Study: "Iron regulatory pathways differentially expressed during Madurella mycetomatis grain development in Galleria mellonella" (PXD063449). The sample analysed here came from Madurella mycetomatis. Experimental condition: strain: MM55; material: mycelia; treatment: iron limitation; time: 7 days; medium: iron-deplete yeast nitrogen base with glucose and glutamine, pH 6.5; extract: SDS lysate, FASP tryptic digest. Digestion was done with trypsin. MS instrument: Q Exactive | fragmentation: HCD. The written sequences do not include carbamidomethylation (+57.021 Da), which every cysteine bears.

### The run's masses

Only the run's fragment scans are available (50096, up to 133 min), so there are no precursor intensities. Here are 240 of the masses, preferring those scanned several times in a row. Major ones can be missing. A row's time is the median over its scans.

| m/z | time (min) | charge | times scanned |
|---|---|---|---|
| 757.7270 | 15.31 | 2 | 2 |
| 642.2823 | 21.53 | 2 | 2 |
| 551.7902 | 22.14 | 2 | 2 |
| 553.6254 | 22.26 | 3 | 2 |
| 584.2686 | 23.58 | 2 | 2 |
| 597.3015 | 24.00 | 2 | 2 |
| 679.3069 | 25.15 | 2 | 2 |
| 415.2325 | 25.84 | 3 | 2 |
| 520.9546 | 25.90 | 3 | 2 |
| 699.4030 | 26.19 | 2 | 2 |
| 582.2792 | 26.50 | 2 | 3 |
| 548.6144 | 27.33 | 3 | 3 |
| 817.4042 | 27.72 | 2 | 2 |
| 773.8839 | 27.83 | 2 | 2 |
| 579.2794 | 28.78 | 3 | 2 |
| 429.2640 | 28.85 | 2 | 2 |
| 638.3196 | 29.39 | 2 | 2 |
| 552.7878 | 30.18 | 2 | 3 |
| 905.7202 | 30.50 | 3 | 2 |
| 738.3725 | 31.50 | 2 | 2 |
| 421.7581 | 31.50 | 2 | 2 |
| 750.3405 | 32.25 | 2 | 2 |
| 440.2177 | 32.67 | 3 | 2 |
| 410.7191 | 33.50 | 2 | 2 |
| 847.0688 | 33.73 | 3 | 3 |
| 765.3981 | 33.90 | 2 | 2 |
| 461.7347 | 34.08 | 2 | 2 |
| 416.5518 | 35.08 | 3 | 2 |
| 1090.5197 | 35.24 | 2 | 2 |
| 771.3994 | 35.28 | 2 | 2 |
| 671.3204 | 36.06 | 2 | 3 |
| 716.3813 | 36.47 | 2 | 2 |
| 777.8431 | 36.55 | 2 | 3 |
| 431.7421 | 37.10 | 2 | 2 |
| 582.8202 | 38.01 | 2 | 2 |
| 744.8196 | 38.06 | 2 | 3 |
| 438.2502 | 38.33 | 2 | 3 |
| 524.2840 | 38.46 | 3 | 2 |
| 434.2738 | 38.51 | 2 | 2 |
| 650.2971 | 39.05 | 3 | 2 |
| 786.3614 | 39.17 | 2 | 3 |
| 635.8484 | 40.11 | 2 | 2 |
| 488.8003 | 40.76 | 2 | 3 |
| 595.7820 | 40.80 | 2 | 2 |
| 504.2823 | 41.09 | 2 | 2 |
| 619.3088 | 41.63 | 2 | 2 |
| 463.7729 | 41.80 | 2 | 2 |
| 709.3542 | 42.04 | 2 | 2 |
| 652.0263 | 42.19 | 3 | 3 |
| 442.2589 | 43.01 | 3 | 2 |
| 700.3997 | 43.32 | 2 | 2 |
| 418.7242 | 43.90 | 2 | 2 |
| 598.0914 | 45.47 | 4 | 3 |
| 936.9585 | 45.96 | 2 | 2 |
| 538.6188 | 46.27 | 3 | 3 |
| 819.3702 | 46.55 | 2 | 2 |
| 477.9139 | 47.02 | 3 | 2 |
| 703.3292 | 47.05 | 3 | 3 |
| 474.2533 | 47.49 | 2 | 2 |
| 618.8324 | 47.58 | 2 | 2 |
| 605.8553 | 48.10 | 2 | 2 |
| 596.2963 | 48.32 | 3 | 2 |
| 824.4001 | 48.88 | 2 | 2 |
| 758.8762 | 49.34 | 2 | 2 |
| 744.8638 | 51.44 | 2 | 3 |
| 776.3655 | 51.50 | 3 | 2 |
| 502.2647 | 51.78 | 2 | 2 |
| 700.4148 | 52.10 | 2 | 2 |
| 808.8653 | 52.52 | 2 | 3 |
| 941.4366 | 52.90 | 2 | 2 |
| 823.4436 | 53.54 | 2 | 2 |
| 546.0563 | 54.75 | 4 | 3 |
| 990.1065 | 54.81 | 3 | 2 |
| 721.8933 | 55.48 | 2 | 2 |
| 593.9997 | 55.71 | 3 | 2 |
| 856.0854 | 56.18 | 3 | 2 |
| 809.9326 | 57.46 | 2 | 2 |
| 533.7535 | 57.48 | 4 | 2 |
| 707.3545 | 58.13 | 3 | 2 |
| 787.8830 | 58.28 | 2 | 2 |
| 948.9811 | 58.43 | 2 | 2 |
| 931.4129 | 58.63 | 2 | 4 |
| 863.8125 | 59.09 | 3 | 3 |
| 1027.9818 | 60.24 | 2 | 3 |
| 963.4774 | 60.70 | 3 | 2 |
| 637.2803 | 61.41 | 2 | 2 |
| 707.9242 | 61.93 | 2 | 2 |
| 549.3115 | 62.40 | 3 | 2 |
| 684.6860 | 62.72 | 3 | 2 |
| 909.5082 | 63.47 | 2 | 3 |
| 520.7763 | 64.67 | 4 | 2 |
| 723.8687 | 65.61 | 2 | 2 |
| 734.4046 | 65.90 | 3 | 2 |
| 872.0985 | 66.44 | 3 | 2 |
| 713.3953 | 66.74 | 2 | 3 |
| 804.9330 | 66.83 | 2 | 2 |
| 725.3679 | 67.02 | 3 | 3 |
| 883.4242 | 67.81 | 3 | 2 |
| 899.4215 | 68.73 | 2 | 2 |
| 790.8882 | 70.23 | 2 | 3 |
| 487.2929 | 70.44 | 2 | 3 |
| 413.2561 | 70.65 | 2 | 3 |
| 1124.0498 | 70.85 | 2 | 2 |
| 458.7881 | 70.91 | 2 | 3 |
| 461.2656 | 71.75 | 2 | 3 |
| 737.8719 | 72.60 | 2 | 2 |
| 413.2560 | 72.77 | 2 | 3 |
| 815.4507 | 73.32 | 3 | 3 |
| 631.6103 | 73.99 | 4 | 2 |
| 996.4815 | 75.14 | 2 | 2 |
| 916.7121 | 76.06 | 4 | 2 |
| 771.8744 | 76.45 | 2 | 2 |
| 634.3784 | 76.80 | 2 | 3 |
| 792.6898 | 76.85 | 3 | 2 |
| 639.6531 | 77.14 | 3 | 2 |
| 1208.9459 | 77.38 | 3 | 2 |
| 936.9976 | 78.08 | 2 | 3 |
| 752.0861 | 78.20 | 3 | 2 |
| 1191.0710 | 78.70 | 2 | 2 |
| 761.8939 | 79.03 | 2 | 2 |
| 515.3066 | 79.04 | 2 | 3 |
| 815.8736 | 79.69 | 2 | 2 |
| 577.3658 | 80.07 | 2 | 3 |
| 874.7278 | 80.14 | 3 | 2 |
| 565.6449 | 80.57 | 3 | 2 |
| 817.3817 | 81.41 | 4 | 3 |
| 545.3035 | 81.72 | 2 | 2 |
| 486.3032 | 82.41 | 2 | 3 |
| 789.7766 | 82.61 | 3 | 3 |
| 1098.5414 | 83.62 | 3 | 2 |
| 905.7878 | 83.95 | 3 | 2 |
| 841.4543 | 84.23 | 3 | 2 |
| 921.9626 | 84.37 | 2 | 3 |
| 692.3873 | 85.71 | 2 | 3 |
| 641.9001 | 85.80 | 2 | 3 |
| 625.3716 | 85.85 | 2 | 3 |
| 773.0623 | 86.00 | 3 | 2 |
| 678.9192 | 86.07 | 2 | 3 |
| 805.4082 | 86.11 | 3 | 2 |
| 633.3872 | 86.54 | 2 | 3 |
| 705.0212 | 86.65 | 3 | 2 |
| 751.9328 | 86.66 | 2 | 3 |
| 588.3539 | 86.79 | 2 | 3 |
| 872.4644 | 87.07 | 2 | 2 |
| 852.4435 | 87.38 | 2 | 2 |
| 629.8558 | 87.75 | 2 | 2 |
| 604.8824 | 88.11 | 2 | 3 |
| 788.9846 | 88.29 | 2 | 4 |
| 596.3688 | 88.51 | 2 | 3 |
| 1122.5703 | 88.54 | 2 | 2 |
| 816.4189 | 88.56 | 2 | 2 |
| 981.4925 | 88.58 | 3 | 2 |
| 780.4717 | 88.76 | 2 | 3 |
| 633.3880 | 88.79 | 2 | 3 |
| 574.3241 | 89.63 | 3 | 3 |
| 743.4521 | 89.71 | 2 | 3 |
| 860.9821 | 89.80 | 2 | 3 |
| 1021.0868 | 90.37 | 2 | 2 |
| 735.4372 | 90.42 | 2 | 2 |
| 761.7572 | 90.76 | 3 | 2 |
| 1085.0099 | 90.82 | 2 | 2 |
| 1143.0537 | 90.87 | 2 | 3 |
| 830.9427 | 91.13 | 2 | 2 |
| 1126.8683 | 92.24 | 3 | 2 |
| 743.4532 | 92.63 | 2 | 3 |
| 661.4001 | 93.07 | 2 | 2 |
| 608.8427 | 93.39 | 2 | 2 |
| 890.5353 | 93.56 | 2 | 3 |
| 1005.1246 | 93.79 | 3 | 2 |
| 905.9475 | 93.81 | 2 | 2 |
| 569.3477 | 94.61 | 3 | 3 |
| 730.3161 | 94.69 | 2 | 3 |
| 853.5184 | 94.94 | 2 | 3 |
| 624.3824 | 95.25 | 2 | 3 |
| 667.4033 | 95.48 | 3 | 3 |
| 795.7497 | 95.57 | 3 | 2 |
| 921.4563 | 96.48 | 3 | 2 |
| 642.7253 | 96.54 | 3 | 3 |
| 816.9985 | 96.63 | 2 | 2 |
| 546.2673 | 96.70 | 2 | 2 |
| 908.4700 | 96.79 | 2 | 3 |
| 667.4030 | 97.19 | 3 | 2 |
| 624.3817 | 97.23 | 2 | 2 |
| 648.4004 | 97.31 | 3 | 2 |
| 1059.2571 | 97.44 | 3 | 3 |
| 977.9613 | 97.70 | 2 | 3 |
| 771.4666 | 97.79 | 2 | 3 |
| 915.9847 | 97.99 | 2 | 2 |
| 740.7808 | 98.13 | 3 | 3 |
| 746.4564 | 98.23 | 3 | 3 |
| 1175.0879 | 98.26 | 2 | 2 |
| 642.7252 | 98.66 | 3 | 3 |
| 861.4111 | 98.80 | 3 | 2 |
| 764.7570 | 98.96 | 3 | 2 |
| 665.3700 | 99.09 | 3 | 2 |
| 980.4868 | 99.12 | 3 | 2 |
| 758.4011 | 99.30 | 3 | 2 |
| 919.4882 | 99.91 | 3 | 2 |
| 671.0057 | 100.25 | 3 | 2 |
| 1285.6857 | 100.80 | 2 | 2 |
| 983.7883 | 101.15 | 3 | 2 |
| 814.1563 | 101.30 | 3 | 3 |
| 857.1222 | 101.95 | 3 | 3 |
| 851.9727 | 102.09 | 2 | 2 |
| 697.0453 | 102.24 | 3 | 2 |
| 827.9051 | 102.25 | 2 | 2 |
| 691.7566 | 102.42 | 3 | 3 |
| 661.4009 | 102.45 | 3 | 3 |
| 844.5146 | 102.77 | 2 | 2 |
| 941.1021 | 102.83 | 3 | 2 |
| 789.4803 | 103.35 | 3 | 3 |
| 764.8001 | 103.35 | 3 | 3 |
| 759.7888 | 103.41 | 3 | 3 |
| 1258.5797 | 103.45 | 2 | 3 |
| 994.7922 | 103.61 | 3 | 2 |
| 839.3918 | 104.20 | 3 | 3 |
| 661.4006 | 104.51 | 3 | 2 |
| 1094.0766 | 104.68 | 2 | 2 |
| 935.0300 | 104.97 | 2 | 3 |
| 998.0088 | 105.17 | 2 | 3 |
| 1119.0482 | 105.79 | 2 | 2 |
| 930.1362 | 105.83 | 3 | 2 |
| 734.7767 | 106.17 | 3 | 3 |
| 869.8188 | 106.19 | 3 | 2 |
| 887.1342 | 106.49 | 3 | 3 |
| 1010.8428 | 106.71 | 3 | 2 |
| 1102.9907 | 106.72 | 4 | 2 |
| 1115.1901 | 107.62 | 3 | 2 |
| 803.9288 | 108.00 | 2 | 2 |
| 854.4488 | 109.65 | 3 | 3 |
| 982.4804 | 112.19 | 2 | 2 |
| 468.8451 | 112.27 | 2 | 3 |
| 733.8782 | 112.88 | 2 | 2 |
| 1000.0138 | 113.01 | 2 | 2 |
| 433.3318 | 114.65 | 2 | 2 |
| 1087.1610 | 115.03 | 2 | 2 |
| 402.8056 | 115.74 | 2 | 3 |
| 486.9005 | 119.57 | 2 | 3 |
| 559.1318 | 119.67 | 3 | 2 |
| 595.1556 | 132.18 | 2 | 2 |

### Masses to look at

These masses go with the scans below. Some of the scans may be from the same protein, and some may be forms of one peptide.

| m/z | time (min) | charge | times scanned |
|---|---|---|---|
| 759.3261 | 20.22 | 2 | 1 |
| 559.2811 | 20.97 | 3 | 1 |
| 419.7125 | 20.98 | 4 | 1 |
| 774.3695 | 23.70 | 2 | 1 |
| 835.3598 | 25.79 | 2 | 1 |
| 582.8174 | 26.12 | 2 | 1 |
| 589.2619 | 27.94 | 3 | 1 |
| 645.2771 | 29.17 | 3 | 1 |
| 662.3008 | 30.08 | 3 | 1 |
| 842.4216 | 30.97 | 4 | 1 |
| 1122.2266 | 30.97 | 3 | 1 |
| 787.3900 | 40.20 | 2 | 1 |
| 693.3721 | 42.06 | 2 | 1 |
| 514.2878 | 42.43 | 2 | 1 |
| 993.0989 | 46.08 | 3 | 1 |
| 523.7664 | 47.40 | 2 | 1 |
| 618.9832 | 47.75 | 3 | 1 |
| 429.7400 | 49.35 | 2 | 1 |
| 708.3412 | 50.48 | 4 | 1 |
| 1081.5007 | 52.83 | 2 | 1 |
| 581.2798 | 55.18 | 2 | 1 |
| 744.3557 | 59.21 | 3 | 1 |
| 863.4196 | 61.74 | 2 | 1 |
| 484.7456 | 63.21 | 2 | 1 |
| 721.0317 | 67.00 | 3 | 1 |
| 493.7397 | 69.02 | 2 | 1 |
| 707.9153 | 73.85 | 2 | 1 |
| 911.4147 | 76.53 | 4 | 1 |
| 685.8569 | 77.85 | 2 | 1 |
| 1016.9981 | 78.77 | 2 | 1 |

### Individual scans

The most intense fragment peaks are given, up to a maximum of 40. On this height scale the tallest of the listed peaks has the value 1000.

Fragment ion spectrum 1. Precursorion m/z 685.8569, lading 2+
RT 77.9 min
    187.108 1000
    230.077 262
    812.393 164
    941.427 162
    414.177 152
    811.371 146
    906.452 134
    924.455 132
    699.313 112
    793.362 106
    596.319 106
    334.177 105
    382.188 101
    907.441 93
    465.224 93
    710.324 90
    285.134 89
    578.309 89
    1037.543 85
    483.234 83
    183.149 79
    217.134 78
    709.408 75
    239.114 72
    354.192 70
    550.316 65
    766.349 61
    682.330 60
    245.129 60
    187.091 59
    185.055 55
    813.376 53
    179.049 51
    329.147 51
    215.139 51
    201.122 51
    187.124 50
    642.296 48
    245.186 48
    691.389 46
Peptide matches:
1) DNVPFHTIIFPA: 99%
Protein: methionine--tRNA ligase (MMYC01_204748, A0A175W5W1)
Peak identities: {"y2": 187.11, "y3": 334.18, "b2": 230.08, "b3": 329.15, "b6": 710.32, "b7": 811.37, "b8": 924.46, "b9": 1037.54, "b7-H2O": 793.36, "b8-H2O": 906.45, "b8-NH3": 907.44, "a6": 682.33, "TI internal": 215.14, "PF-CO internal": 217.13, "HT internal": 239.11, "PF internal": 245.13, "FH internal": 285.13, "PFH internal": 382.19, "PFHT internal": 483.23, "PFHTI internal": 596.32, "PFHTII internal": 709.41}

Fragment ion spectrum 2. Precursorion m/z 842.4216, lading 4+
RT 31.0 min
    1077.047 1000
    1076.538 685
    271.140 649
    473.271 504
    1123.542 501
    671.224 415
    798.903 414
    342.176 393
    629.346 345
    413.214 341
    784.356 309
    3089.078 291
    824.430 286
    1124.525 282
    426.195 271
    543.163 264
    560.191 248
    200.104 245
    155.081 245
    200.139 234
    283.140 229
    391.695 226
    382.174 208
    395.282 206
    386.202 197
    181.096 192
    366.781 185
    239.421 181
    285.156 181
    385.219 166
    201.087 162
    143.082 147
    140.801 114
Peptide matches:
1) AAQAAGATQATEAAPGSTTLPVRPAQESEEPTAKG with an M+2 precursor: 45%
2) AAQAAGATQATEAAPGSTTLPVRPAQ(deam)ESEEPTAKG with an M+1 precursor: 10%
Protein: methionine--tRNA ligase (MMYC01_204748, A0A175W5W1), if the peptide is right
Peak identities (top candidate): {"y5": 473.27, "y21²⁺": 1076.54, "b2": 143.08, "b3": 271.14, "b4": 342.18, "b5": 413.21, "b13-H2O": 1124.53, "a5": 385.22, "AAG internal": 200.10, "PAQE internal": 426.20, "y21²⁺ M+1": 1077.05}

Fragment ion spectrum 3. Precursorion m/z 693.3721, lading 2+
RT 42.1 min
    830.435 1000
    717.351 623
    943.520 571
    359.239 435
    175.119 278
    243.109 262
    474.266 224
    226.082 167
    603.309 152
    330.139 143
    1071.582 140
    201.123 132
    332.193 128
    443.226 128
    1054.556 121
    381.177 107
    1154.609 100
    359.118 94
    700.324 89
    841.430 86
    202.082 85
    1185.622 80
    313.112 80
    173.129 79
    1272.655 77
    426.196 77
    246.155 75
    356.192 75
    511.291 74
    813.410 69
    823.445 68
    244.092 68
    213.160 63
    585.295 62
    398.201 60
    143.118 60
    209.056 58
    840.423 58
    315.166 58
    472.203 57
Peptide matches:
1) LSNQLLNEDLAR: 99%
Protein: methionine--tRNA ligase (MMYC01_204748, A0A175W5W1)
Peak identities: {"y1": 175.12, "y2": 246.16, "y3": 359.24, "y4": 474.27, "y5": 603.31, "y6": 717.35, "y7": 830.44, "y8": 943.52, "y9": 1071.58, "y10": 1185.62, "y11": 1272.66, "b2": 201.12, "b3": 315.17, "b4": 443.23, "y5-H2O": 585.30, "y6-NH3": 700.32, "y7-NH3": 813.41, "y9-NH3": 1054.56, "b4-NH3": 426.20, "a2": 173.13, "SN internal": 202.08, "NE-H2O internal": 226.08, "NQ internal": 243.11, "NE internal": 244.09, "SNQ internal": 330.14, "NQL internal": 356.19, "NED internal": 359.12, "LNED internal": 472.20}

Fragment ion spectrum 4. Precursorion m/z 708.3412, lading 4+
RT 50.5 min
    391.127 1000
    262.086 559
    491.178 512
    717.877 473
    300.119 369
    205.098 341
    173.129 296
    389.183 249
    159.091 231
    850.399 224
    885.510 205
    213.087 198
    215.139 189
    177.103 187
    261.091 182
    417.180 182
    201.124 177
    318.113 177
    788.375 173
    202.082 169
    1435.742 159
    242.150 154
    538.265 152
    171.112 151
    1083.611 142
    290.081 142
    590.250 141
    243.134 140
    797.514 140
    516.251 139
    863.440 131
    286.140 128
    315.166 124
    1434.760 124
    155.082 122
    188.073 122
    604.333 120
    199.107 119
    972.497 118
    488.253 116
Peptide matches:
1) MEGVVPDYDVSGFPGLQQHREEVNK: 90%
Protein: methionine--tRNA ligase (MMYC01_204748, A0A175W5W1)
Peak identities: {"y12": 1434.76, "y12²⁺": 717.88, "y15²⁺": 863.44, "b2": 261.09, "b3": 318.11, "b4": 417.18, "b5": 516.25, "a5": 488.25}

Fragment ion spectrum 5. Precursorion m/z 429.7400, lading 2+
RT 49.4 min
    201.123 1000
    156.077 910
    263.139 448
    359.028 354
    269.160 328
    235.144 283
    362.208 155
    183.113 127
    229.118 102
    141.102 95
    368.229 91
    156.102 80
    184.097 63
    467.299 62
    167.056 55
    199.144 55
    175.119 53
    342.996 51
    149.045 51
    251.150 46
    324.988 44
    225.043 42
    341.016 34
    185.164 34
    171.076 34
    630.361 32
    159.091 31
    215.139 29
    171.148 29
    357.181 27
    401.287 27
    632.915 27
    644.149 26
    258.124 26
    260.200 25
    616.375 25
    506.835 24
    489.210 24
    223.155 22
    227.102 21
Peptide matches:
1) DLYVVIH: 98%
Protein: Cytochrome b5 (MMYC01_200001, A0A150ASS5)
Peak identities: {"y1": 156.08, "y2": 269.16, "y3": 368.23, "y4": 467.30, "y5": 630.36, "b2": 229.12, "y2-H2O": 251.15, "a2": 201.12, "VV-CO internal": 171.15, "VV internal": 199.14, "YV-CO internal": 235.14, "YV internal": 263.14, "YVV internal": 362.21}

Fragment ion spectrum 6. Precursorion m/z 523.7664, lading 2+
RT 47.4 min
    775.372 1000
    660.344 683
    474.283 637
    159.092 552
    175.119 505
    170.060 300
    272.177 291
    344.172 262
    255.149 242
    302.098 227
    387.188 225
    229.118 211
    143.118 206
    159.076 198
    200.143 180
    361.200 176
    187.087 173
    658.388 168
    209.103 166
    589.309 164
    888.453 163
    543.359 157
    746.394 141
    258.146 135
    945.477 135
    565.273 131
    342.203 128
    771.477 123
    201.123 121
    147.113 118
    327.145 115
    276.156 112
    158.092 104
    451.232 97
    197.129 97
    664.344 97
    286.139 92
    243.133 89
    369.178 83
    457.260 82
Peptide matches:
1) TGIDADIWR: 99%
Protein: methionine--tRNA ligase (MMYC01_204748, A0A175W5W1)
Peak identities: {"y1": 175.12, "y2": 361.20, "y3": 474.28, "y4": 589.31, "y5": 660.34, "y6": 775.37, "y7": 888.45, "y8": 945.48, "b2": 159.08, "b4": 387.19, "y1-NH3": 158.09, "y2-NH3": 344.17, "y3-NH3": 457.26, "b4-H2O": 369.18, "ID-CO internal": 201.12, "ID internal": 229.12, "GID internal": 286.14, "DAD internal": 302.10, "imm. W": 159.09}

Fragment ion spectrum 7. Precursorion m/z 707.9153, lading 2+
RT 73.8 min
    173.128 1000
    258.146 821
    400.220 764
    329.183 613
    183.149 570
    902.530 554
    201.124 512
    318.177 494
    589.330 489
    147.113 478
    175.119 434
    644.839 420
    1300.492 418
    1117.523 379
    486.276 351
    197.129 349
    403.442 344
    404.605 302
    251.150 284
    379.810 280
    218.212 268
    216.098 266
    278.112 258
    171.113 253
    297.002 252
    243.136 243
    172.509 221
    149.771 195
Peptide matches:
1) SGLAAILSISALGNK: 95%
Protein: methionine--tRNA ligase (MMYC01_204748, A0A175W5W1)
Peak identities: {"y1": 147.11, "y3": 318.18, "y6": 589.33, "y9": 902.53, "b3": 258.15, "b4": 329.18, "b5": 400.22}

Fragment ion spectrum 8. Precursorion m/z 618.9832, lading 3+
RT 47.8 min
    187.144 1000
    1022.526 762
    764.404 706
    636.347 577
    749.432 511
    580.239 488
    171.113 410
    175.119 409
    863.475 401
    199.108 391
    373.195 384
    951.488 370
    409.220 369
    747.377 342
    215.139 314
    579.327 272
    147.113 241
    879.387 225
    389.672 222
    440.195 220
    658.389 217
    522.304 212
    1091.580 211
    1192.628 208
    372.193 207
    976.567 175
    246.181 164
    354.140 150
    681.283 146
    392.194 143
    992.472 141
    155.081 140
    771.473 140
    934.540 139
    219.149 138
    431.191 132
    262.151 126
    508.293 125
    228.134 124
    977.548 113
Peptide matches:
1) TPTPEHTDIVQNIFSR: 99%
Protein: methionine--tRNA ligase (MMYC01_204748, A0A175W5W1)
Peak identities: {"y1": 175.12, "y2": 262.15, "y3": 409.22, "y4": 522.30, "y5": 636.35, "y6": 764.40, "y7": 863.48, "y8": 976.57, "y9": 1091.58, "y10": 1192.63, "b2": 199.11, "b8": 879.39, "b8²⁺": 440.20, "b9": 992.47, "y3-NH3": 392.19, "y6-NH3": 747.38, "b8-H2O²⁺": 431.19, "a2": 171.11, "VQ internal": 228.13, "HTD internal": 354.14, "PEHTD internal": 580.24}
Apparently also in the isolation window: TLASDGIAGLYR, charge 2, m/z 618.83; its peaks: b2 215.14, y5 579.33, y7 749.43, y9 951.49, y10 1022.53

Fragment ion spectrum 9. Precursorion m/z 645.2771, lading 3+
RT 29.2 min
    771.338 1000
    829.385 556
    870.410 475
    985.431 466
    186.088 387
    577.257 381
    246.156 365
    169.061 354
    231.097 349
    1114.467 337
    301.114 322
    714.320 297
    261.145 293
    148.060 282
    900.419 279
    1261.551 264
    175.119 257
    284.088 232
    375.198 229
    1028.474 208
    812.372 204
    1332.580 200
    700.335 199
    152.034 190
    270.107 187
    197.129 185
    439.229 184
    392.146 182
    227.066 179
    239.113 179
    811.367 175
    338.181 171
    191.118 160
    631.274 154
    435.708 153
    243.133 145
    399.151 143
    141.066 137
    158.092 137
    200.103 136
Peptide matches:
1) GQDATEAFEDVGHSDEAR: 99%
Protein: Cytochrome b5 (MMYC01_200001, A0A150ASS5)
Peak identities: {"y1": 175.12, "y2": 246.16, "y3": 375.20, "y5": 577.26, "y6": 714.32, "y7": 771.34, "y8": 870.41, "y8²⁺": 435.71, "y9": 985.43, "y10": 1114.47, "y11": 1261.55, "y11²⁺": 631.27, "y12": 1332.58, "b2": 186.09, "b3": 301.11, "b2-NH3": 169.06, "b3-NH3": 284.09, "a2": 158.09, "TE internal": 231.10, "FED internal": 392.15}

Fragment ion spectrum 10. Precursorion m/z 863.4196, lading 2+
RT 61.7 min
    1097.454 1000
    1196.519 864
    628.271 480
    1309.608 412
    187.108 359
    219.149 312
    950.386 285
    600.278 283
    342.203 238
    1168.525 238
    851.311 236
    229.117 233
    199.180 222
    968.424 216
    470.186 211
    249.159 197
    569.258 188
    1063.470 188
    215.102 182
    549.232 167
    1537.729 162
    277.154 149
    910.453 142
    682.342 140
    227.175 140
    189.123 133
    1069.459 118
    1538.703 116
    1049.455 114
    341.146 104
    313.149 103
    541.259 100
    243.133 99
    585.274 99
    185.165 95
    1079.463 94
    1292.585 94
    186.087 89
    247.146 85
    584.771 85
Peptide matches:
1) FVDEHPGGEEVLLDVA: 90%
Protein: Cytochrome b5 (MMYC01_200001, A0A150ASS5)
Peak identities: {"y2": 189.12, "b2": 247.15, "b5": 628.27, "b9": 968.42, "b10": 1097.45, "b10²⁺": 549.23, "b11": 1196.52, "b12": 1309.61, "b14": 1537.73, "b9-H2O": 950.39, "b10-H2O": 1079.46, "a2": 219.15, "a5": 600.28, "a10": 1069.46, "a11": 1168.53, "VD-CO internal": 187.11, "LL-CO internal": 199.18, "VD internal": 215.10, "LL internal": 227.18, "EV internal": 229.12, "PGGE internal": 341.15, "EVL internal": 342.20, "PGGEE internal": 470.19, "PGGEEV internal": 569.26}

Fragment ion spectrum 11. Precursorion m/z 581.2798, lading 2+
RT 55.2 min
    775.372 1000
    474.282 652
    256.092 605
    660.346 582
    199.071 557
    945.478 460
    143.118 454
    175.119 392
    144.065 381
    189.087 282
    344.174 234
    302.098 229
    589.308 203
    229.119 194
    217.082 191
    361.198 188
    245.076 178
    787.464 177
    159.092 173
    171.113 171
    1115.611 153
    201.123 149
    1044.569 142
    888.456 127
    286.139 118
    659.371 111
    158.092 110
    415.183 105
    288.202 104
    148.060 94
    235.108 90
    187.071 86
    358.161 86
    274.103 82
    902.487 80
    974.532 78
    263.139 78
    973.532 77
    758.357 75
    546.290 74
Against scan 6, this peptide measures about 115.03 Da heavier. Recurring here: that scan's y1, y2, y3, y4, y5, y6, y7 and y8. Moved by the same mass: scan 6's b2 to 274.10 (b3 here).
Peptide matches:
1) DTGIDADIWR: 99%
Protein: methionine--tRNA ligase (MMYC01_204748, A0A175W5W1)
Peak identities: {"y1": 175.12, "y2": 361.20, "y3": 474.28, "y4": 589.31, "y5": 660.35, "y6": 775.37, "y7": 888.46, "y8": 945.48, "b2": 217.08, "b3": 274.10, "y1-NH3": 158.09, "y2-NH3": 344.17, "b2-H2O": 199.07, "b3-H2O": 256.09, "a2": 189.09, "GI-CO internal": 143.12, "GI internal": 171.11, "DA internal": 187.07, "ID-CO internal": 201.12, "ID internal": 229.12, "GID internal": 286.14, "DAD internal": 302.10, "IDAD internal": 415.18, "imm. W": 159.09}

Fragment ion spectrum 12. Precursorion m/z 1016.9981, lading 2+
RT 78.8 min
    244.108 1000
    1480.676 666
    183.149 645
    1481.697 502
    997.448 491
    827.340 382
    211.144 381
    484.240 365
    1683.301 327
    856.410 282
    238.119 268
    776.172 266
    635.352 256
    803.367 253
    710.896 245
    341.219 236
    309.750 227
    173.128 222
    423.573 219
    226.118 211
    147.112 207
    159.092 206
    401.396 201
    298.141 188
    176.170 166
Peptide matches:
1) WGVPIPTGLDGLSDEDYAK: 90%
Protein: methionine--tRNA ligase (MMYC01_204748, A0A175W5W1)
Peak identities: {"y1": 147.11, "y7": 827.34, "y9": 997.45, "y14": 1480.68, "b2": 244.11, "PTGLD internal": 484.24, "imm. W": 159.09}

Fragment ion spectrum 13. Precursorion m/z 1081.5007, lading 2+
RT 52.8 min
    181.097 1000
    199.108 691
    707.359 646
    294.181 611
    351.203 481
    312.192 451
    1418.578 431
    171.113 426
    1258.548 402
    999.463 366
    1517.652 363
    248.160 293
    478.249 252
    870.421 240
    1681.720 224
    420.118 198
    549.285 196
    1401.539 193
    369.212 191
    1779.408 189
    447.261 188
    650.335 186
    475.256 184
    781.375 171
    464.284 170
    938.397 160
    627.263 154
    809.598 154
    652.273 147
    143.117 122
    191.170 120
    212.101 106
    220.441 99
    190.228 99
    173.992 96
Peptide matches:
1) GLPTIYVCGSDEYGTATETK: 99%
Protein: methionine--tRNA ligase (MMYC01_204748, A0A175W5W1)
Peak identities: {"y2": 248.16, "y4": 478.25, "y5": 549.29, "y6": 650.34, "y7": 707.36, "y8": 870.42, "y9": 999.46, "y12": 1258.55, "y13": 1418.58, "y14": 1517.65, "b2": 171.11, "b4": 369.21, "y13-NH3": 1401.54, "b4-H2O": 351.20, "b5-H2O": 464.28, "a2": 143.12, "PT-H2O internal": 181.10, "PT internal": 199.11, "LPT-H2O internal": 294.18, "LPT internal": 312.19, "CGSD internal": 420.12, "PTIY internal": 475.26}

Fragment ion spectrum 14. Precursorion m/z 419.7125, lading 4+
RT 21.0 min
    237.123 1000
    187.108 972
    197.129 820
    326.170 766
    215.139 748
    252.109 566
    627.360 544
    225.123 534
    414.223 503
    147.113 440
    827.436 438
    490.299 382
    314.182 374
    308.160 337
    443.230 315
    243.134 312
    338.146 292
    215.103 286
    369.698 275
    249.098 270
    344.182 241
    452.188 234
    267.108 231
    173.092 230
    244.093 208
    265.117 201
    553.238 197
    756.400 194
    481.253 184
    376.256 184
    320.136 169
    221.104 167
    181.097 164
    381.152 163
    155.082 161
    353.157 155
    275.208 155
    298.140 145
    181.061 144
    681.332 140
Peptide matches:
1) ELTYQDVAEHNTKK: 99%
Protein: Cytochrome b5 (MMYC01_200001, A0A150ASS5)
Peak identities: {"y1": 147.11, "y2": 275.21, "y3": 376.26, "y4": 490.30, "y5": 627.36, "y5²⁺": 314.18, "y6": 756.40, "y7": 827.44, "y7²⁺": 414.22, "b2": 243.13, "b3": 344.18, "y6-H2O²⁺": 369.70, "b2-H2O": 225.12, "b3-H2O": 326.17, "a2": 215.14, "DV-CO internal": 187.11, "DV internal": 215.10, "TY-CO internal": 237.12, "QD internal": 244.09, "EH-H2O internal": 249.10, "HN internal": 252.11, "TY internal": 265.12, "EH internal": 267.11, "AEH-H2O internal": 320.14, "AEH internal": 338.15, "HNT internal": 353.16, "EHN internal": 381.15, "AEHN internal": 452.19, "HNTK internal": 481.25}

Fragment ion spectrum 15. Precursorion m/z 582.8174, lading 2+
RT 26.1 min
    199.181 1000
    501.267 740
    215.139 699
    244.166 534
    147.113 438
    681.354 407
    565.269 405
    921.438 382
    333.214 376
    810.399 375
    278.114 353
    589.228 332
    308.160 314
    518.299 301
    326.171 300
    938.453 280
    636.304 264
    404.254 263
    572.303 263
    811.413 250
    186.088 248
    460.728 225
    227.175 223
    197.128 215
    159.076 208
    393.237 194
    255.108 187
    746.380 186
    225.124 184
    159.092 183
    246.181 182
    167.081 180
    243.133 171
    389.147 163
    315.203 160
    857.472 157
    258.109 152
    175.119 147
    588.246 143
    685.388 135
Peptide matches:
1) LLQEYNASVK: 99%
Protein: methionine--tRNA ligase (MMYC01_204748, A0A175W5W1)
Peak identities: {"y1": 147.11, "y2": 246.18, "y3": 333.21, "y4": 404.25, "y6": 681.35, "y7": 810.40, "y8": 938.45, "b2": 227.18, "y3-H2O": 315.20, "y5-NH3": 501.27, "y8-NH3": 921.44, "y8-H2O²⁺": 460.73, "a2": 199.18, "AS internal": 159.08, "NA internal": 186.09, "QE internal": 258.11, "YN internal": 278.11}

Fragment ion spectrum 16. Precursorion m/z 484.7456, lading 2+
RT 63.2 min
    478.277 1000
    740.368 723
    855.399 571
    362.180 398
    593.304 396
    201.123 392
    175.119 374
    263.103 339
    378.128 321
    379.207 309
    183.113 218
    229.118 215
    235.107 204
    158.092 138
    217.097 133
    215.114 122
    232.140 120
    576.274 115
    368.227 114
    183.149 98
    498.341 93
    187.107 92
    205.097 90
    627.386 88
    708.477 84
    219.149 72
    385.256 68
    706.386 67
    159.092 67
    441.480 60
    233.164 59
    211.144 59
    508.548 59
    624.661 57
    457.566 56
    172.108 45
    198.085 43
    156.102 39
Peptide matches:
1) IDFDVFGR: 99%
Protein: methionine--tRNA ligase (MMYC01_204748, A0A175W5W1)
Peak identities: {"y1": 175.12, "y2": 232.14, "y3": 379.21, "y4": 478.28, "y5": 593.30, "y6": 740.37, "y7": 855.40, "b2": 229.12, "y1-NH3": 158.09, "y2-NH3": 215.11, "y3-NH3": 362.18, "y5-NH3": 576.27, "a2": 201.12, "FG internal": 205.10, "DF-CO internal": 235.11, "DF internal": 263.10, "DFD internal": 378.13}

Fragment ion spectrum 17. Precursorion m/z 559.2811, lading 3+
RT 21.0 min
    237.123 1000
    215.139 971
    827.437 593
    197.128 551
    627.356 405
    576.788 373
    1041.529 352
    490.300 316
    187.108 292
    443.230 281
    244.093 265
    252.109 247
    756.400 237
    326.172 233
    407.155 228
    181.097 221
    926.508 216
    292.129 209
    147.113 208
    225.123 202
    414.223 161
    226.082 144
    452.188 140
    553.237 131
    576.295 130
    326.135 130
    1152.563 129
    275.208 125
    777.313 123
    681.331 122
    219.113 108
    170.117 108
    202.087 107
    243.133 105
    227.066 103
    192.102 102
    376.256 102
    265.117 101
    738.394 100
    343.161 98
The same neutral mass as scan 14, at another charge and at about the same time. Recurring here: that scan's y1, y2, y3, y4, y5, y6, y7 and y7²⁺.
Peptide matches:
1) ELTYQDVAEHNTKK: 99%
Protein: Cytochrome b5 (MMYC01_200001, A0A150ASS5)
Peak identities: {"y1": 147.11, "y2": 275.21, "y3": 376.26, "y4": 490.30, "y5": 627.36, "y6": 756.40, "y7": 827.44, "y7²⁺": 414.22, "y8": 926.51, "y9": 1041.53, "b2": 243.13, "y6-H2O": 738.39, "y10-NH3": 1152.56, "y10-H2O²⁺": 576.30, "y10-NH3²⁺": 576.79, "b2-H2O": 225.12, "b3-H2O": 326.17, "a2": 215.14, "TY-CO internal": 237.12, "QD internal": 244.09, "HN internal": 252.11, "TY internal": 265.12, "YQ internal": 292.13, "QDV internal": 343.16, "YQD internal": 407.16, "AEHN internal": 452.19}

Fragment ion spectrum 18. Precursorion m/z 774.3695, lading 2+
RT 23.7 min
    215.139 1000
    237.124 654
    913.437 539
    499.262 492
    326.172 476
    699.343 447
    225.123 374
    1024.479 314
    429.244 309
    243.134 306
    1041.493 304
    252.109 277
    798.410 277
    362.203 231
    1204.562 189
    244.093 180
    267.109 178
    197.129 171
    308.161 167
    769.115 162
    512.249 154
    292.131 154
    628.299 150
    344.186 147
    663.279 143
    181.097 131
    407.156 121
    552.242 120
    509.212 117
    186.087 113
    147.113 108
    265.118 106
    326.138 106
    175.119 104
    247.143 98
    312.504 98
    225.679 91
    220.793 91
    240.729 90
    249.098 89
Against scan 14, the neutral mass is about 128.10 Da lighter. The peaks in common include that scan's b2, b3 and y1. Shifted by that mass: scan 14's y4 to 362.20 (y3 here), y5 to 499.26 (y4 here), y6 to 628.30 (y5 here), y7 to 699.34 (y6 here).
Peptide matches:
1) ELTYQDVAEHNTK: 99%
Protein: Cytochrome b5 (MMYC01_200001, A0A150ASS5)
Peak identities: {"y1": 147.11, "y3": 362.20, "y4": 499.26, "y5": 628.30, "y6": 699.34, "y7": 798.41, "y8": 913.44, "y9": 1041.49, "y10": 1204.56, "b2": 243.13, "b3": 344.19, "y9-NH3": 1024.48, "y9-H2O²⁺": 512.25, "b2-H2O": 225.12, "b3-H2O": 326.17, "a2": 215.14, "TY-CO internal": 237.12, "QD internal": 244.09, "EH-H2O internal": 249.10, "HN internal": 252.11, "TY internal": 265.12, "EH internal": 267.11, "YQ internal": 292.13, "YQD internal": 407.16}

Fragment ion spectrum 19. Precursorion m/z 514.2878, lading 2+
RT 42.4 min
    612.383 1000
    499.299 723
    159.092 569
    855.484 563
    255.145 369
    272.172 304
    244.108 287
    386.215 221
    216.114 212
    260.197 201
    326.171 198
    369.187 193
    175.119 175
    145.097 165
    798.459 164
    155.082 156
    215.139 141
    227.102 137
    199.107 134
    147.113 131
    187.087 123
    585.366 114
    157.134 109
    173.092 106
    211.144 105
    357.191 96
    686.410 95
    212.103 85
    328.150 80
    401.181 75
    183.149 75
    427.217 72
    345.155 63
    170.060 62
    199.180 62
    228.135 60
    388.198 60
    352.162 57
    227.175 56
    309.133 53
Peptide matches:
1) ATGWLINPR: 99%
Protein: methionine--tRNA ligase (MMYC01_204748, A0A175W5W1)
Peak identities: {"y1": 175.12, "y2": 272.17, "y3": 386.22, "y4": 499.30, "y5": 612.38, "y6": 798.46, "y7": 855.48, "b2": 173.09, "y2-NH3": 255.15, "y3-NH3": 369.19, "b2-H2O": 155.08, "b3-H2O": 212.10, "a2": 145.10, "LI-CO internal": 199.18, "GW-CO internal": 216.11, "LI internal": 227.18, "IN internal": 228.14, "GW internal": 244.11, "TGW internal": 345.16, "GWL internal": 357.19, "imm. W": 159.09}

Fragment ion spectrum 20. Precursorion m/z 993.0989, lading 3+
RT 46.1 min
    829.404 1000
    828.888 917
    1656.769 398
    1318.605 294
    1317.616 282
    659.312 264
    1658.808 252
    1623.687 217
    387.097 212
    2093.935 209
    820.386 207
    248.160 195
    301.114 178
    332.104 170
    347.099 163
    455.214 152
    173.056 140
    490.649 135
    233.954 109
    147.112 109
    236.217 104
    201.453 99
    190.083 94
Peptide matches:
1) GDQCDACGNLLDPLEPDRDASGNQETK with an M+2 precursor: 60%
Protein: methionine--tRNA ligase (MMYC01_204748, A0A175W5W1), if the peptide is right
Peak identities: {"y1": 147.11, "y2": 248.16, "y12": 1317.62, "y12²⁺": 659.31, "y15": 1656.77, "y15²⁺": 828.89, "b2": 173.06, "b3": 301.11, "y15-NH3²⁺": 820.39, "CGN internal": 332.10, "CDA internal": 347.10, "DPLE internal": 455.21}

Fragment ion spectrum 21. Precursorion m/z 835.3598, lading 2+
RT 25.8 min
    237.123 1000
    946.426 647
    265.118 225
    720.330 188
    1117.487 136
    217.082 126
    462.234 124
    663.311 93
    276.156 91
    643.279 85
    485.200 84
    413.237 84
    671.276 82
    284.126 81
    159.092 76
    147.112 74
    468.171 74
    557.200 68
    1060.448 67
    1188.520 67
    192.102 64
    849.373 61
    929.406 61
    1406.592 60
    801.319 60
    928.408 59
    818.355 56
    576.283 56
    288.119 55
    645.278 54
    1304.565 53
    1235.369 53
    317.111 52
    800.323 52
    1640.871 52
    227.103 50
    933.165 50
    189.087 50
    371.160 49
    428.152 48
Peptide matches:
1) TYTDAGNPEGSNWEK with an M+1 precursor: 99%
Protein: methionine--tRNA ligase (MMYC01_204748, A0A175W5W1)
Peak identities: {"y1": 147.11, "y2": 276.16, "y3": 462.23, "y4": 576.28, "y5": 663.31, "y6": 720.33, "y7": 849.37, "y8": 946.43, "y10": 1117.49, "y11": 1188.52, "b2": 265.12, "y8-H2O": 928.41, "y8-NH3": 929.41, "y12-H2O²⁺": 643.28, "a2": 237.12, "TD-CO internal": 189.09, "TD internal": 217.08, "PE internal": 227.10, "PEG internal": 284.13, "TDA internal": 288.12, "PEGSN internal": 485.20, "PEGSNW internal": 671.28, "imm. W": 159.09}

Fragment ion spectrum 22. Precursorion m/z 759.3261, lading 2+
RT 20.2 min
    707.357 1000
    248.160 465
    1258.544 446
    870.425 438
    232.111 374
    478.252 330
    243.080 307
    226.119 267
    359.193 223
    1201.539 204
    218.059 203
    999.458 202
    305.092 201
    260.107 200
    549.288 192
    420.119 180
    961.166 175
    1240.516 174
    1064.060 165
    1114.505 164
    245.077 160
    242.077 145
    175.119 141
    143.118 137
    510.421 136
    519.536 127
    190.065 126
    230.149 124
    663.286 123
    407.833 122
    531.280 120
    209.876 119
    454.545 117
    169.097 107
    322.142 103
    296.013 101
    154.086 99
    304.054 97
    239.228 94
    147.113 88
Relative to scan 13, this peptide measures about 644.35 Da lighter. The peaks in common include that scan's y2, y4, y5, y7, y8, y9 and y12.
Peptide matches:
1) VCGSDEYGTATETK: 99%
Protein: methionine--tRNA ligase (MMYC01_204748, A0A175W5W1)
Peak identities: {"y1": 147.11, "y2": 248.16, "y4": 478.25, "y5": 549.29, "y7": 707.36, "y8": 870.43, "y9": 999.46, "y12": 1258.54, "b2": 260.11, "y2-H2O": 230.15, "y3-H2O": 359.19, "y5-H2O": 531.28, "a2": 232.11, "CG-CO internal": 190.07, "CG internal": 218.06, "DE internal": 245.08, "CGS internal": 305.09, "YGT internal": 322.14, "CGSD internal": 420.12}

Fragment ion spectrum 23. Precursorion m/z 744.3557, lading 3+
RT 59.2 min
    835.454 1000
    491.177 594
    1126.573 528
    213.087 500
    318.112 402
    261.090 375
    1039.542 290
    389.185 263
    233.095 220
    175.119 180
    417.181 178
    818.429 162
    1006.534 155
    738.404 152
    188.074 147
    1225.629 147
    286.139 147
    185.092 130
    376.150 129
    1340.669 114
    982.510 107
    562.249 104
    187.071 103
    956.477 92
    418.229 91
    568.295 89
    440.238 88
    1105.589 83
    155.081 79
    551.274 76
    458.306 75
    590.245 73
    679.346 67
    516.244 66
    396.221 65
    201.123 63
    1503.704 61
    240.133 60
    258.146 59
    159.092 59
Relative to scan 4, this peptide measures about 599.29 Da lighter. Recurring here: that scan's b2, b3, b4 and b5. Moved by the same mass, divided by the ion's charge: scan 4's y12 to 835.45 (y7 here), y12²⁺ to 418.23 (y7²⁺ here).
Peptide matches:
1) MEGVVPDYDVSGFPGLQQHR: 99%
Protein: methionine--tRNA ligase (MMYC01_204748, A0A175W5W1)
Peak identities: {"y1": 175.12, "y3": 440.24, "y4": 568.30, "y6": 738.40, "y7": 835.45, "y7²⁺": 418.23, "y8": 982.51, "y9": 1039.54, "y10": 1126.57, "y11": 1225.63, "y12": 1340.67, "b2": 261.09, "b3": 318.11, "b4": 417.18, "b5": 516.24, "y4-NH3": 551.27, "y7-NH3": 818.43, "a2": 233.10, "a4": 389.19, "PG internal": 155.08, "PD-CO internal": 185.09, "EG internal": 187.07, "PD internal": 213.09, "EGV internal": 286.14, "PDY internal": 376.15, "PGLQ internal": 396.22, "PDYD internal": 491.18, "PDYDV internal": 590.25}

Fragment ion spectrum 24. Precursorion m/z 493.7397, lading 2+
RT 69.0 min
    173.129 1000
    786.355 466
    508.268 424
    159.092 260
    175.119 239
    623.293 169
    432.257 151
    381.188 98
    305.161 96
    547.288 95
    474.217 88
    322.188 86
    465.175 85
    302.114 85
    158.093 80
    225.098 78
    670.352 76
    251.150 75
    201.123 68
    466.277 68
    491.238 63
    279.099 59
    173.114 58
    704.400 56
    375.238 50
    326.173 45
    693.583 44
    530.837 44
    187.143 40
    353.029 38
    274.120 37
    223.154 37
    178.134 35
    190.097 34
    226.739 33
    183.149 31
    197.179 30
Peptide matches:
1) SIYDWFR: 99%
Protein: methionine--tRNA ligase (MMYC01_204748, A0A175W5W1)
Peak identities: {"y1": 175.12, "y2": 322.19, "y3": 508.27, "y4": 623.29, "y5": 786.36, "b2": 201.12, "y1-NH3": 158.09, "y2-NH3": 305.16, "y3-NH3": 491.24, "a2": 173.13, "DW-CO internal": 274.12, "YD internal": 279.10, "DW internal": 302.11, "YDW internal": 465.18, "imm. W": 159.09}

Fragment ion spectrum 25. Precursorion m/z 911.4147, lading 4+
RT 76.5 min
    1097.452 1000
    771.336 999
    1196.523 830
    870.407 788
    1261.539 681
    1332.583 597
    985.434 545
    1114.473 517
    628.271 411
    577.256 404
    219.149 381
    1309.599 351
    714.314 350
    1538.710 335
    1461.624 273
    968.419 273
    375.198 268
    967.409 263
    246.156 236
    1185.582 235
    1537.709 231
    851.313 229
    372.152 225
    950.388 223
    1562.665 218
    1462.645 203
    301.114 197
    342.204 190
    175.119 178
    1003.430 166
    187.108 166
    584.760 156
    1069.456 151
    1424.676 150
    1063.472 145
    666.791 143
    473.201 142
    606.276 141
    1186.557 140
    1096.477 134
Peptide matches:
1) FVDEHPGGEEVLLDVAGQDATEAFEDVGHSDEAR with an M+2 precursor: 99%
Protein: Cytochrome b5 (MMYC01_200001, A0A150ASS5)
Peak identities: {"y1": 175.12, "y2": 246.16, "y3": 375.20, "y5": 577.26, "y6": 714.31, "y7": 771.34, "y8": 870.41, "y9": 985.43, "y10": 1114.47, "y11": 1261.54, "y12": 1332.58, "y12²⁺": 666.79, "y13": 1461.62, "y14": 1562.67, "y18²⁺": 967.41, "b5": 628.27, "b9": 968.42, "b10": 1097.45, "b11": 1196.52, "b12": 1309.60, "b14": 1537.71, "y10-H2O": 1096.48, "b4-H2O": 473.20, "b9-H2O": 950.39, "a2": 219.15, "a10": 1069.46, "GQD internal": 301.11, "EVL internal": 342.20, "AGQD internal": 372.15, "b14 M+1": 1538.71}

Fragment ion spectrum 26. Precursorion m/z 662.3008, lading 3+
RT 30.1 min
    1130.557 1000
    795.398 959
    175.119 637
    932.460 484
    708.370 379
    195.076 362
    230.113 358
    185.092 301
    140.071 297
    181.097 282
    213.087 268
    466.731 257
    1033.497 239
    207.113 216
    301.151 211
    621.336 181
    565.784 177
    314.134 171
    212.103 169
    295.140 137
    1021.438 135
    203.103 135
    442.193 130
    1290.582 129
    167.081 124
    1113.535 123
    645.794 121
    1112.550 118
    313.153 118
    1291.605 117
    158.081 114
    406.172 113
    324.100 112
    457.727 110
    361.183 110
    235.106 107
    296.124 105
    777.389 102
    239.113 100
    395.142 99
Peptide matches:
1) ETTQAYCPTHSSFLADR with an M+1 precursor: 99%
Protein: methionine--tRNA ligase (MMYC01_204748, A0A175W5W1)
Peak identities: {"y1": 175.12, "y3": 361.18, "y3²⁺": 181.10, "y5": 621.34, "y6": 708.37, "y7": 795.40, "y8": 932.46, "y8²⁺": 466.73, "y9": 1033.50, "y10": 1130.56, "y10²⁺": 565.78, "y11": 1290.58, "y11²⁺": 645.79, "y7-H2O": 777.39, "y8-H2O²⁺": 457.73, "y10-H2O": 1112.55, "y10-NH3": 1113.54, "b2-H2O": 213.09, "b3-H2O": 314.13, "b4-H2O": 442.19, "a2": 203.10, "AY-CO internal": 207.11, "TQ-H2O internal": 212.10, "TQ internal": 230.11, "AY internal": 235.11, "TH internal": 239.11, "TQA internal": 301.15, "YC internal": 324.10}

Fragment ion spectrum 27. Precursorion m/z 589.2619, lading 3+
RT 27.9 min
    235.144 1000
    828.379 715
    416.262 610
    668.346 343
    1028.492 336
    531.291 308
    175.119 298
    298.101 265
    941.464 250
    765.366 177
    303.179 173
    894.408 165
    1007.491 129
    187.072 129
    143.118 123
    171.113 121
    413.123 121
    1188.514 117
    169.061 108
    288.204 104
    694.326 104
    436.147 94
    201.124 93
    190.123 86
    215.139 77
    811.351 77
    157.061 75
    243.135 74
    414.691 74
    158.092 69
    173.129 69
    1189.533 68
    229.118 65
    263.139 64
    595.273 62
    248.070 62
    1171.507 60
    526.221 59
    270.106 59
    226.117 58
Peptide matches:
1) YVEGECSICHDLGAR: 99%
Protein: methionine--tRNA ligase (MMYC01_204748, A0A175W5W1)
Peak identities: {"y1": 175.12, "y3": 303.18, "y4": 416.26, "y5": 531.29, "y6": 668.35, "y7": 828.38, "y7²⁺": 414.69, "y8": 941.46, "y9": 1028.49, "y10": 1188.51, "b2": 263.14, "y1-NH3": 158.09, "y7-NH3": 811.35, "y10-NH3": 1171.51, "a2": 235.14, "LG-CO internal": 143.12, "EG-H2O internal": 169.06, "LG internal": 171.11, "SI-CO internal": 173.13, "EG internal": 187.07, "SI internal": 201.12, "VE internal": 229.12, "CS internal": 248.07, "CHD internal": 413.12}

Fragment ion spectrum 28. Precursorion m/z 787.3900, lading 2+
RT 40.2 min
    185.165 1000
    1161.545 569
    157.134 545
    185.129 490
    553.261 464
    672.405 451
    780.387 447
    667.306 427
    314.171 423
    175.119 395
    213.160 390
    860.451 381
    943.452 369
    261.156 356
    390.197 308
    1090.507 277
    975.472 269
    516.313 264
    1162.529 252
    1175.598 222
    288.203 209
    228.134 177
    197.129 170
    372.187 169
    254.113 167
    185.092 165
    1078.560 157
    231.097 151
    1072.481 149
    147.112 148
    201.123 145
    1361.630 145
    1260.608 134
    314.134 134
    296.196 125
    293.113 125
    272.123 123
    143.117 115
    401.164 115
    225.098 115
Peptide matches:
1) LVSTTEYLNYEGGK: 99%
Protein: methionine--tRNA ligase (MMYC01_204748, A0A175W5W1)
Peak identities: {"y1": 147.11, "y3": 261.16, "y4": 390.20, "y5": 553.26, "y6": 667.31, "y7": 780.39, "y8": 943.45, "y9": 1072.48, "y12": 1361.63, "b2": 213.16, "y4-H2O": 372.19, "a2": 185.17}

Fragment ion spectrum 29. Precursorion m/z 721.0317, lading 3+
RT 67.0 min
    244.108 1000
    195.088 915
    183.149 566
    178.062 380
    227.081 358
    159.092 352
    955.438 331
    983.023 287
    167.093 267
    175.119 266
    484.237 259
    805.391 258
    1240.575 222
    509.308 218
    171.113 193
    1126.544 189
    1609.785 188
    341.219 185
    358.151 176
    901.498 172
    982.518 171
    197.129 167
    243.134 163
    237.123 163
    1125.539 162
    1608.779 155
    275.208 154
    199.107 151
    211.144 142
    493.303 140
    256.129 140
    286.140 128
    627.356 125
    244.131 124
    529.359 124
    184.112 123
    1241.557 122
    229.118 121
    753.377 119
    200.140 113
Against scan 12, the neutral mass is about 128.09 Da heavier. The peaks in common include scan 12's b2. Shifted by that mass: that scan's y1 to 275.21 (y2 here), y7 to 955.44 (y8 here), y9 to 1125.54 (y10 here), y14 to 1608.78 (y15 here).
Peptide matches:
1) WGVPIPTGLDGLSDEDYAKK: 90%
Protein: methionine--tRNA ligase (MMYC01_204748, A0A175W5W1)
Peak identities: {"y2": 275.21, "y4": 509.31, "y6": 753.38, "y8": 955.44, "y10": 1125.54, "y11": 1240.58, "y15": 1608.78, "b2": 244.11, "PTG internal": 256.13, "GLD internal": 286.14, "PTGLD internal": 484.24, "imm. W": 159.09, "y10 M+1": 1126.54, "y15 M+1": 1609.79}

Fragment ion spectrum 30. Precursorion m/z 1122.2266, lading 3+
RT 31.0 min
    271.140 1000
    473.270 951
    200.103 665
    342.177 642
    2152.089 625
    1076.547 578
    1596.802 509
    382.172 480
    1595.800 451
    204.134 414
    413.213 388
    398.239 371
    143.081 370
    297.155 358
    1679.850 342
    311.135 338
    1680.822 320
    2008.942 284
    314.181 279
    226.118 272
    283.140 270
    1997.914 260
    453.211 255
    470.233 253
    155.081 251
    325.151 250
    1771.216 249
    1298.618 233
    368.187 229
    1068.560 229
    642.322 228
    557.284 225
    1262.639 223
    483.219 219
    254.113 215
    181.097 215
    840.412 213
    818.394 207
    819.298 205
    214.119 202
Peptide matches:
1) AAQAAGATQATEAAPGSTTLPVRPAQESEEPTAKG: 90%
Protein: methionine--tRNA ligase (MMYC01_204748, A0A175W5W1)
Peak identities: {"y2": 204.13, "y5": 473.27, "y8": 818.39, "y15": 1595.80, "y21": 2152.09, "y21²⁺": 1076.55, "y25²⁺": 1262.64, "b2": 143.08, "b3": 271.14, "b4": 342.18, "b5": 413.21, "b6": 470.23, "b8": 642.32, "b3-NH3": 254.11, "b4-NH3": 325.15, "b6-NH3": 453.21, "a4": 314.18, "PG internal": 155.08, "AQ internal": 200.10, "APG internal": 226.12, "PAQ internal": 297.16, "PTAK internal": 398.24, "y15 M+1": 1596.80}

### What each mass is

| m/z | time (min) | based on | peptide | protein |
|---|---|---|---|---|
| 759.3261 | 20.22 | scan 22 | VCGSDEYGTATETK | methionine--tRNA ligase (A0A175W5W1) |
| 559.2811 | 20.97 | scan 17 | ELTYQDVAEHNTKK | Cytochrome b5 (A0A150ASS5) |
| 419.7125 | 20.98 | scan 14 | ELTYQDVAEHNTKK | Cytochrome b5 (A0A150ASS5) |
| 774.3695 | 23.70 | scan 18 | ELTYQDVAEHNTK | Cytochrome b5 (A0A150ASS5) |
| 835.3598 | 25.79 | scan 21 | TYTDAGNPEGSNWEK with an M+1 precursor | methionine--tRNA ligase (A0A175W5W1) |
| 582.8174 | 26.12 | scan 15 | LLQEYNASVK | methionine--tRNA ligase (A0A175W5W1) |
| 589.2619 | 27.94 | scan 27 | YVEGECSICHDLGAR | methionine--tRNA ligase (A0A175W5W1) |
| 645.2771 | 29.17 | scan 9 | GQDATEAFEDVGHSDEAR | Cytochrome b5 (A0A150ASS5) |
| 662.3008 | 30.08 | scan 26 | ETTQAYCPTHSSFLADR with an M+1 precursor | methionine--tRNA ligase (A0A175W5W1) |
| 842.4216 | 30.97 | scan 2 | AAQAAGATQATEAAPGSTTLPVRPAQESEEPTAKG with an M+2 precursor (only a guess) | methionine--tRNA ligase (A0A175W5W1), if the peptide is right |
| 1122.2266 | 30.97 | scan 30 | AAQAAGATQATEAAPGSTTLPVRPAQESEEPTAKG | methionine--tRNA ligase (A0A175W5W1) |
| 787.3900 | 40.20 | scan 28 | LVSTTEYLNYEGGK | methionine--tRNA ligase (A0A175W5W1) |
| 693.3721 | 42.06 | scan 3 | LSNQLLNEDLAR | methionine--tRNA ligase (A0A175W5W1) |
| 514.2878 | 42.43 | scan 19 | ATGWLINPR | methionine--tRNA ligase (A0A175W5W1) |
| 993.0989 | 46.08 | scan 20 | GDQCDACGNLLDPLEPDRDASGNQETK with an M+2 precursor (uncertain) | methionine--tRNA ligase (A0A175W5W1), if the peptide is right |
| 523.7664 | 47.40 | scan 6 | TGIDADIWR | methionine--tRNA ligase (A0A175W5W1) |
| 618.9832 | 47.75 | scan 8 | TPTPEHTDIVQNIFSR | methionine--tRNA ligase (A0A175W5W1) |
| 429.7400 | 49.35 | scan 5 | DLYVVIH | Cytochrome b5 (A0A150ASS5) |
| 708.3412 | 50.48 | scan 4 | MEGVVPDYDVSGFPGLQQHREEVNK | methionine--tRNA ligase (A0A175W5W1) |
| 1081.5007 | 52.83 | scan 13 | GLPTIYVCGSDEYGTATETK | methionine--tRNA ligase (A0A175W5W1) |
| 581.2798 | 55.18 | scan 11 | DTGIDADIWR | methionine--tRNA ligase (A0A175W5W1) |
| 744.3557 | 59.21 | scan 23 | MEGVVPDYDVSGFPGLQQHR | methionine--tRNA ligase (A0A175W5W1) |
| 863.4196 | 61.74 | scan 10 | FVDEHPGGEEVLLDVA | Cytochrome b5 (A0A150ASS5) |
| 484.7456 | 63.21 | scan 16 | IDFDVFGR | methionine--tRNA ligase (A0A175W5W1) |
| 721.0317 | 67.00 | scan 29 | WGVPIPTGLDGLSDEDYAKK | methionine--tRNA ligase (A0A175W5W1) |
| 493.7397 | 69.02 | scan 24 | SIYDWFR | methionine--tRNA ligase (A0A175W5W1) |
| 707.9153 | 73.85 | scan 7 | SGLAAILSISALGNK | methionine--tRNA ligase (A0A175W5W1) |
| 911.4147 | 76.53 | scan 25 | FVDEHPGGEEVLLDVAGQDATEAFEDVGHSDEAR with an M+2 precursor | Cytochrome b5 (A0A150ASS5) |
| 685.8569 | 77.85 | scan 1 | DNVPFHTIIFPA | methionine--tRNA ligase (A0A175W5W1) |
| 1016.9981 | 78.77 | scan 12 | WGVPIPTGLDGLSDEDYAK | methionine--tRNA ligase (A0A175W5W1) |

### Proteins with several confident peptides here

- Scans 1, 3, 4, 6, 7, 8, 11, 12, 13, 15, 16, 19, 21, 22, 23, 24, 26, 27, 28, 29 and 30: 21 peptides of methionine--tRNA ligase (MMYC01_204748, A0A175W5W1). These scans cover residues 53-72, 93-123, 134-165, 193-201, 266-285, 303-317, 334-345, 359-372, 388-397, 444-478, 484-498, 505-516 and 638-672 of its 672 residues. Scans 2 and 20 may belong here too.
- Scans 5, 9, 10, 14, 17, 18 and 25: 6 peptides of Cytochrome b5 (MMYC01_200001, A0A150ASS5). These scans cover residues 5-25 and 34-67 of its 137 residues.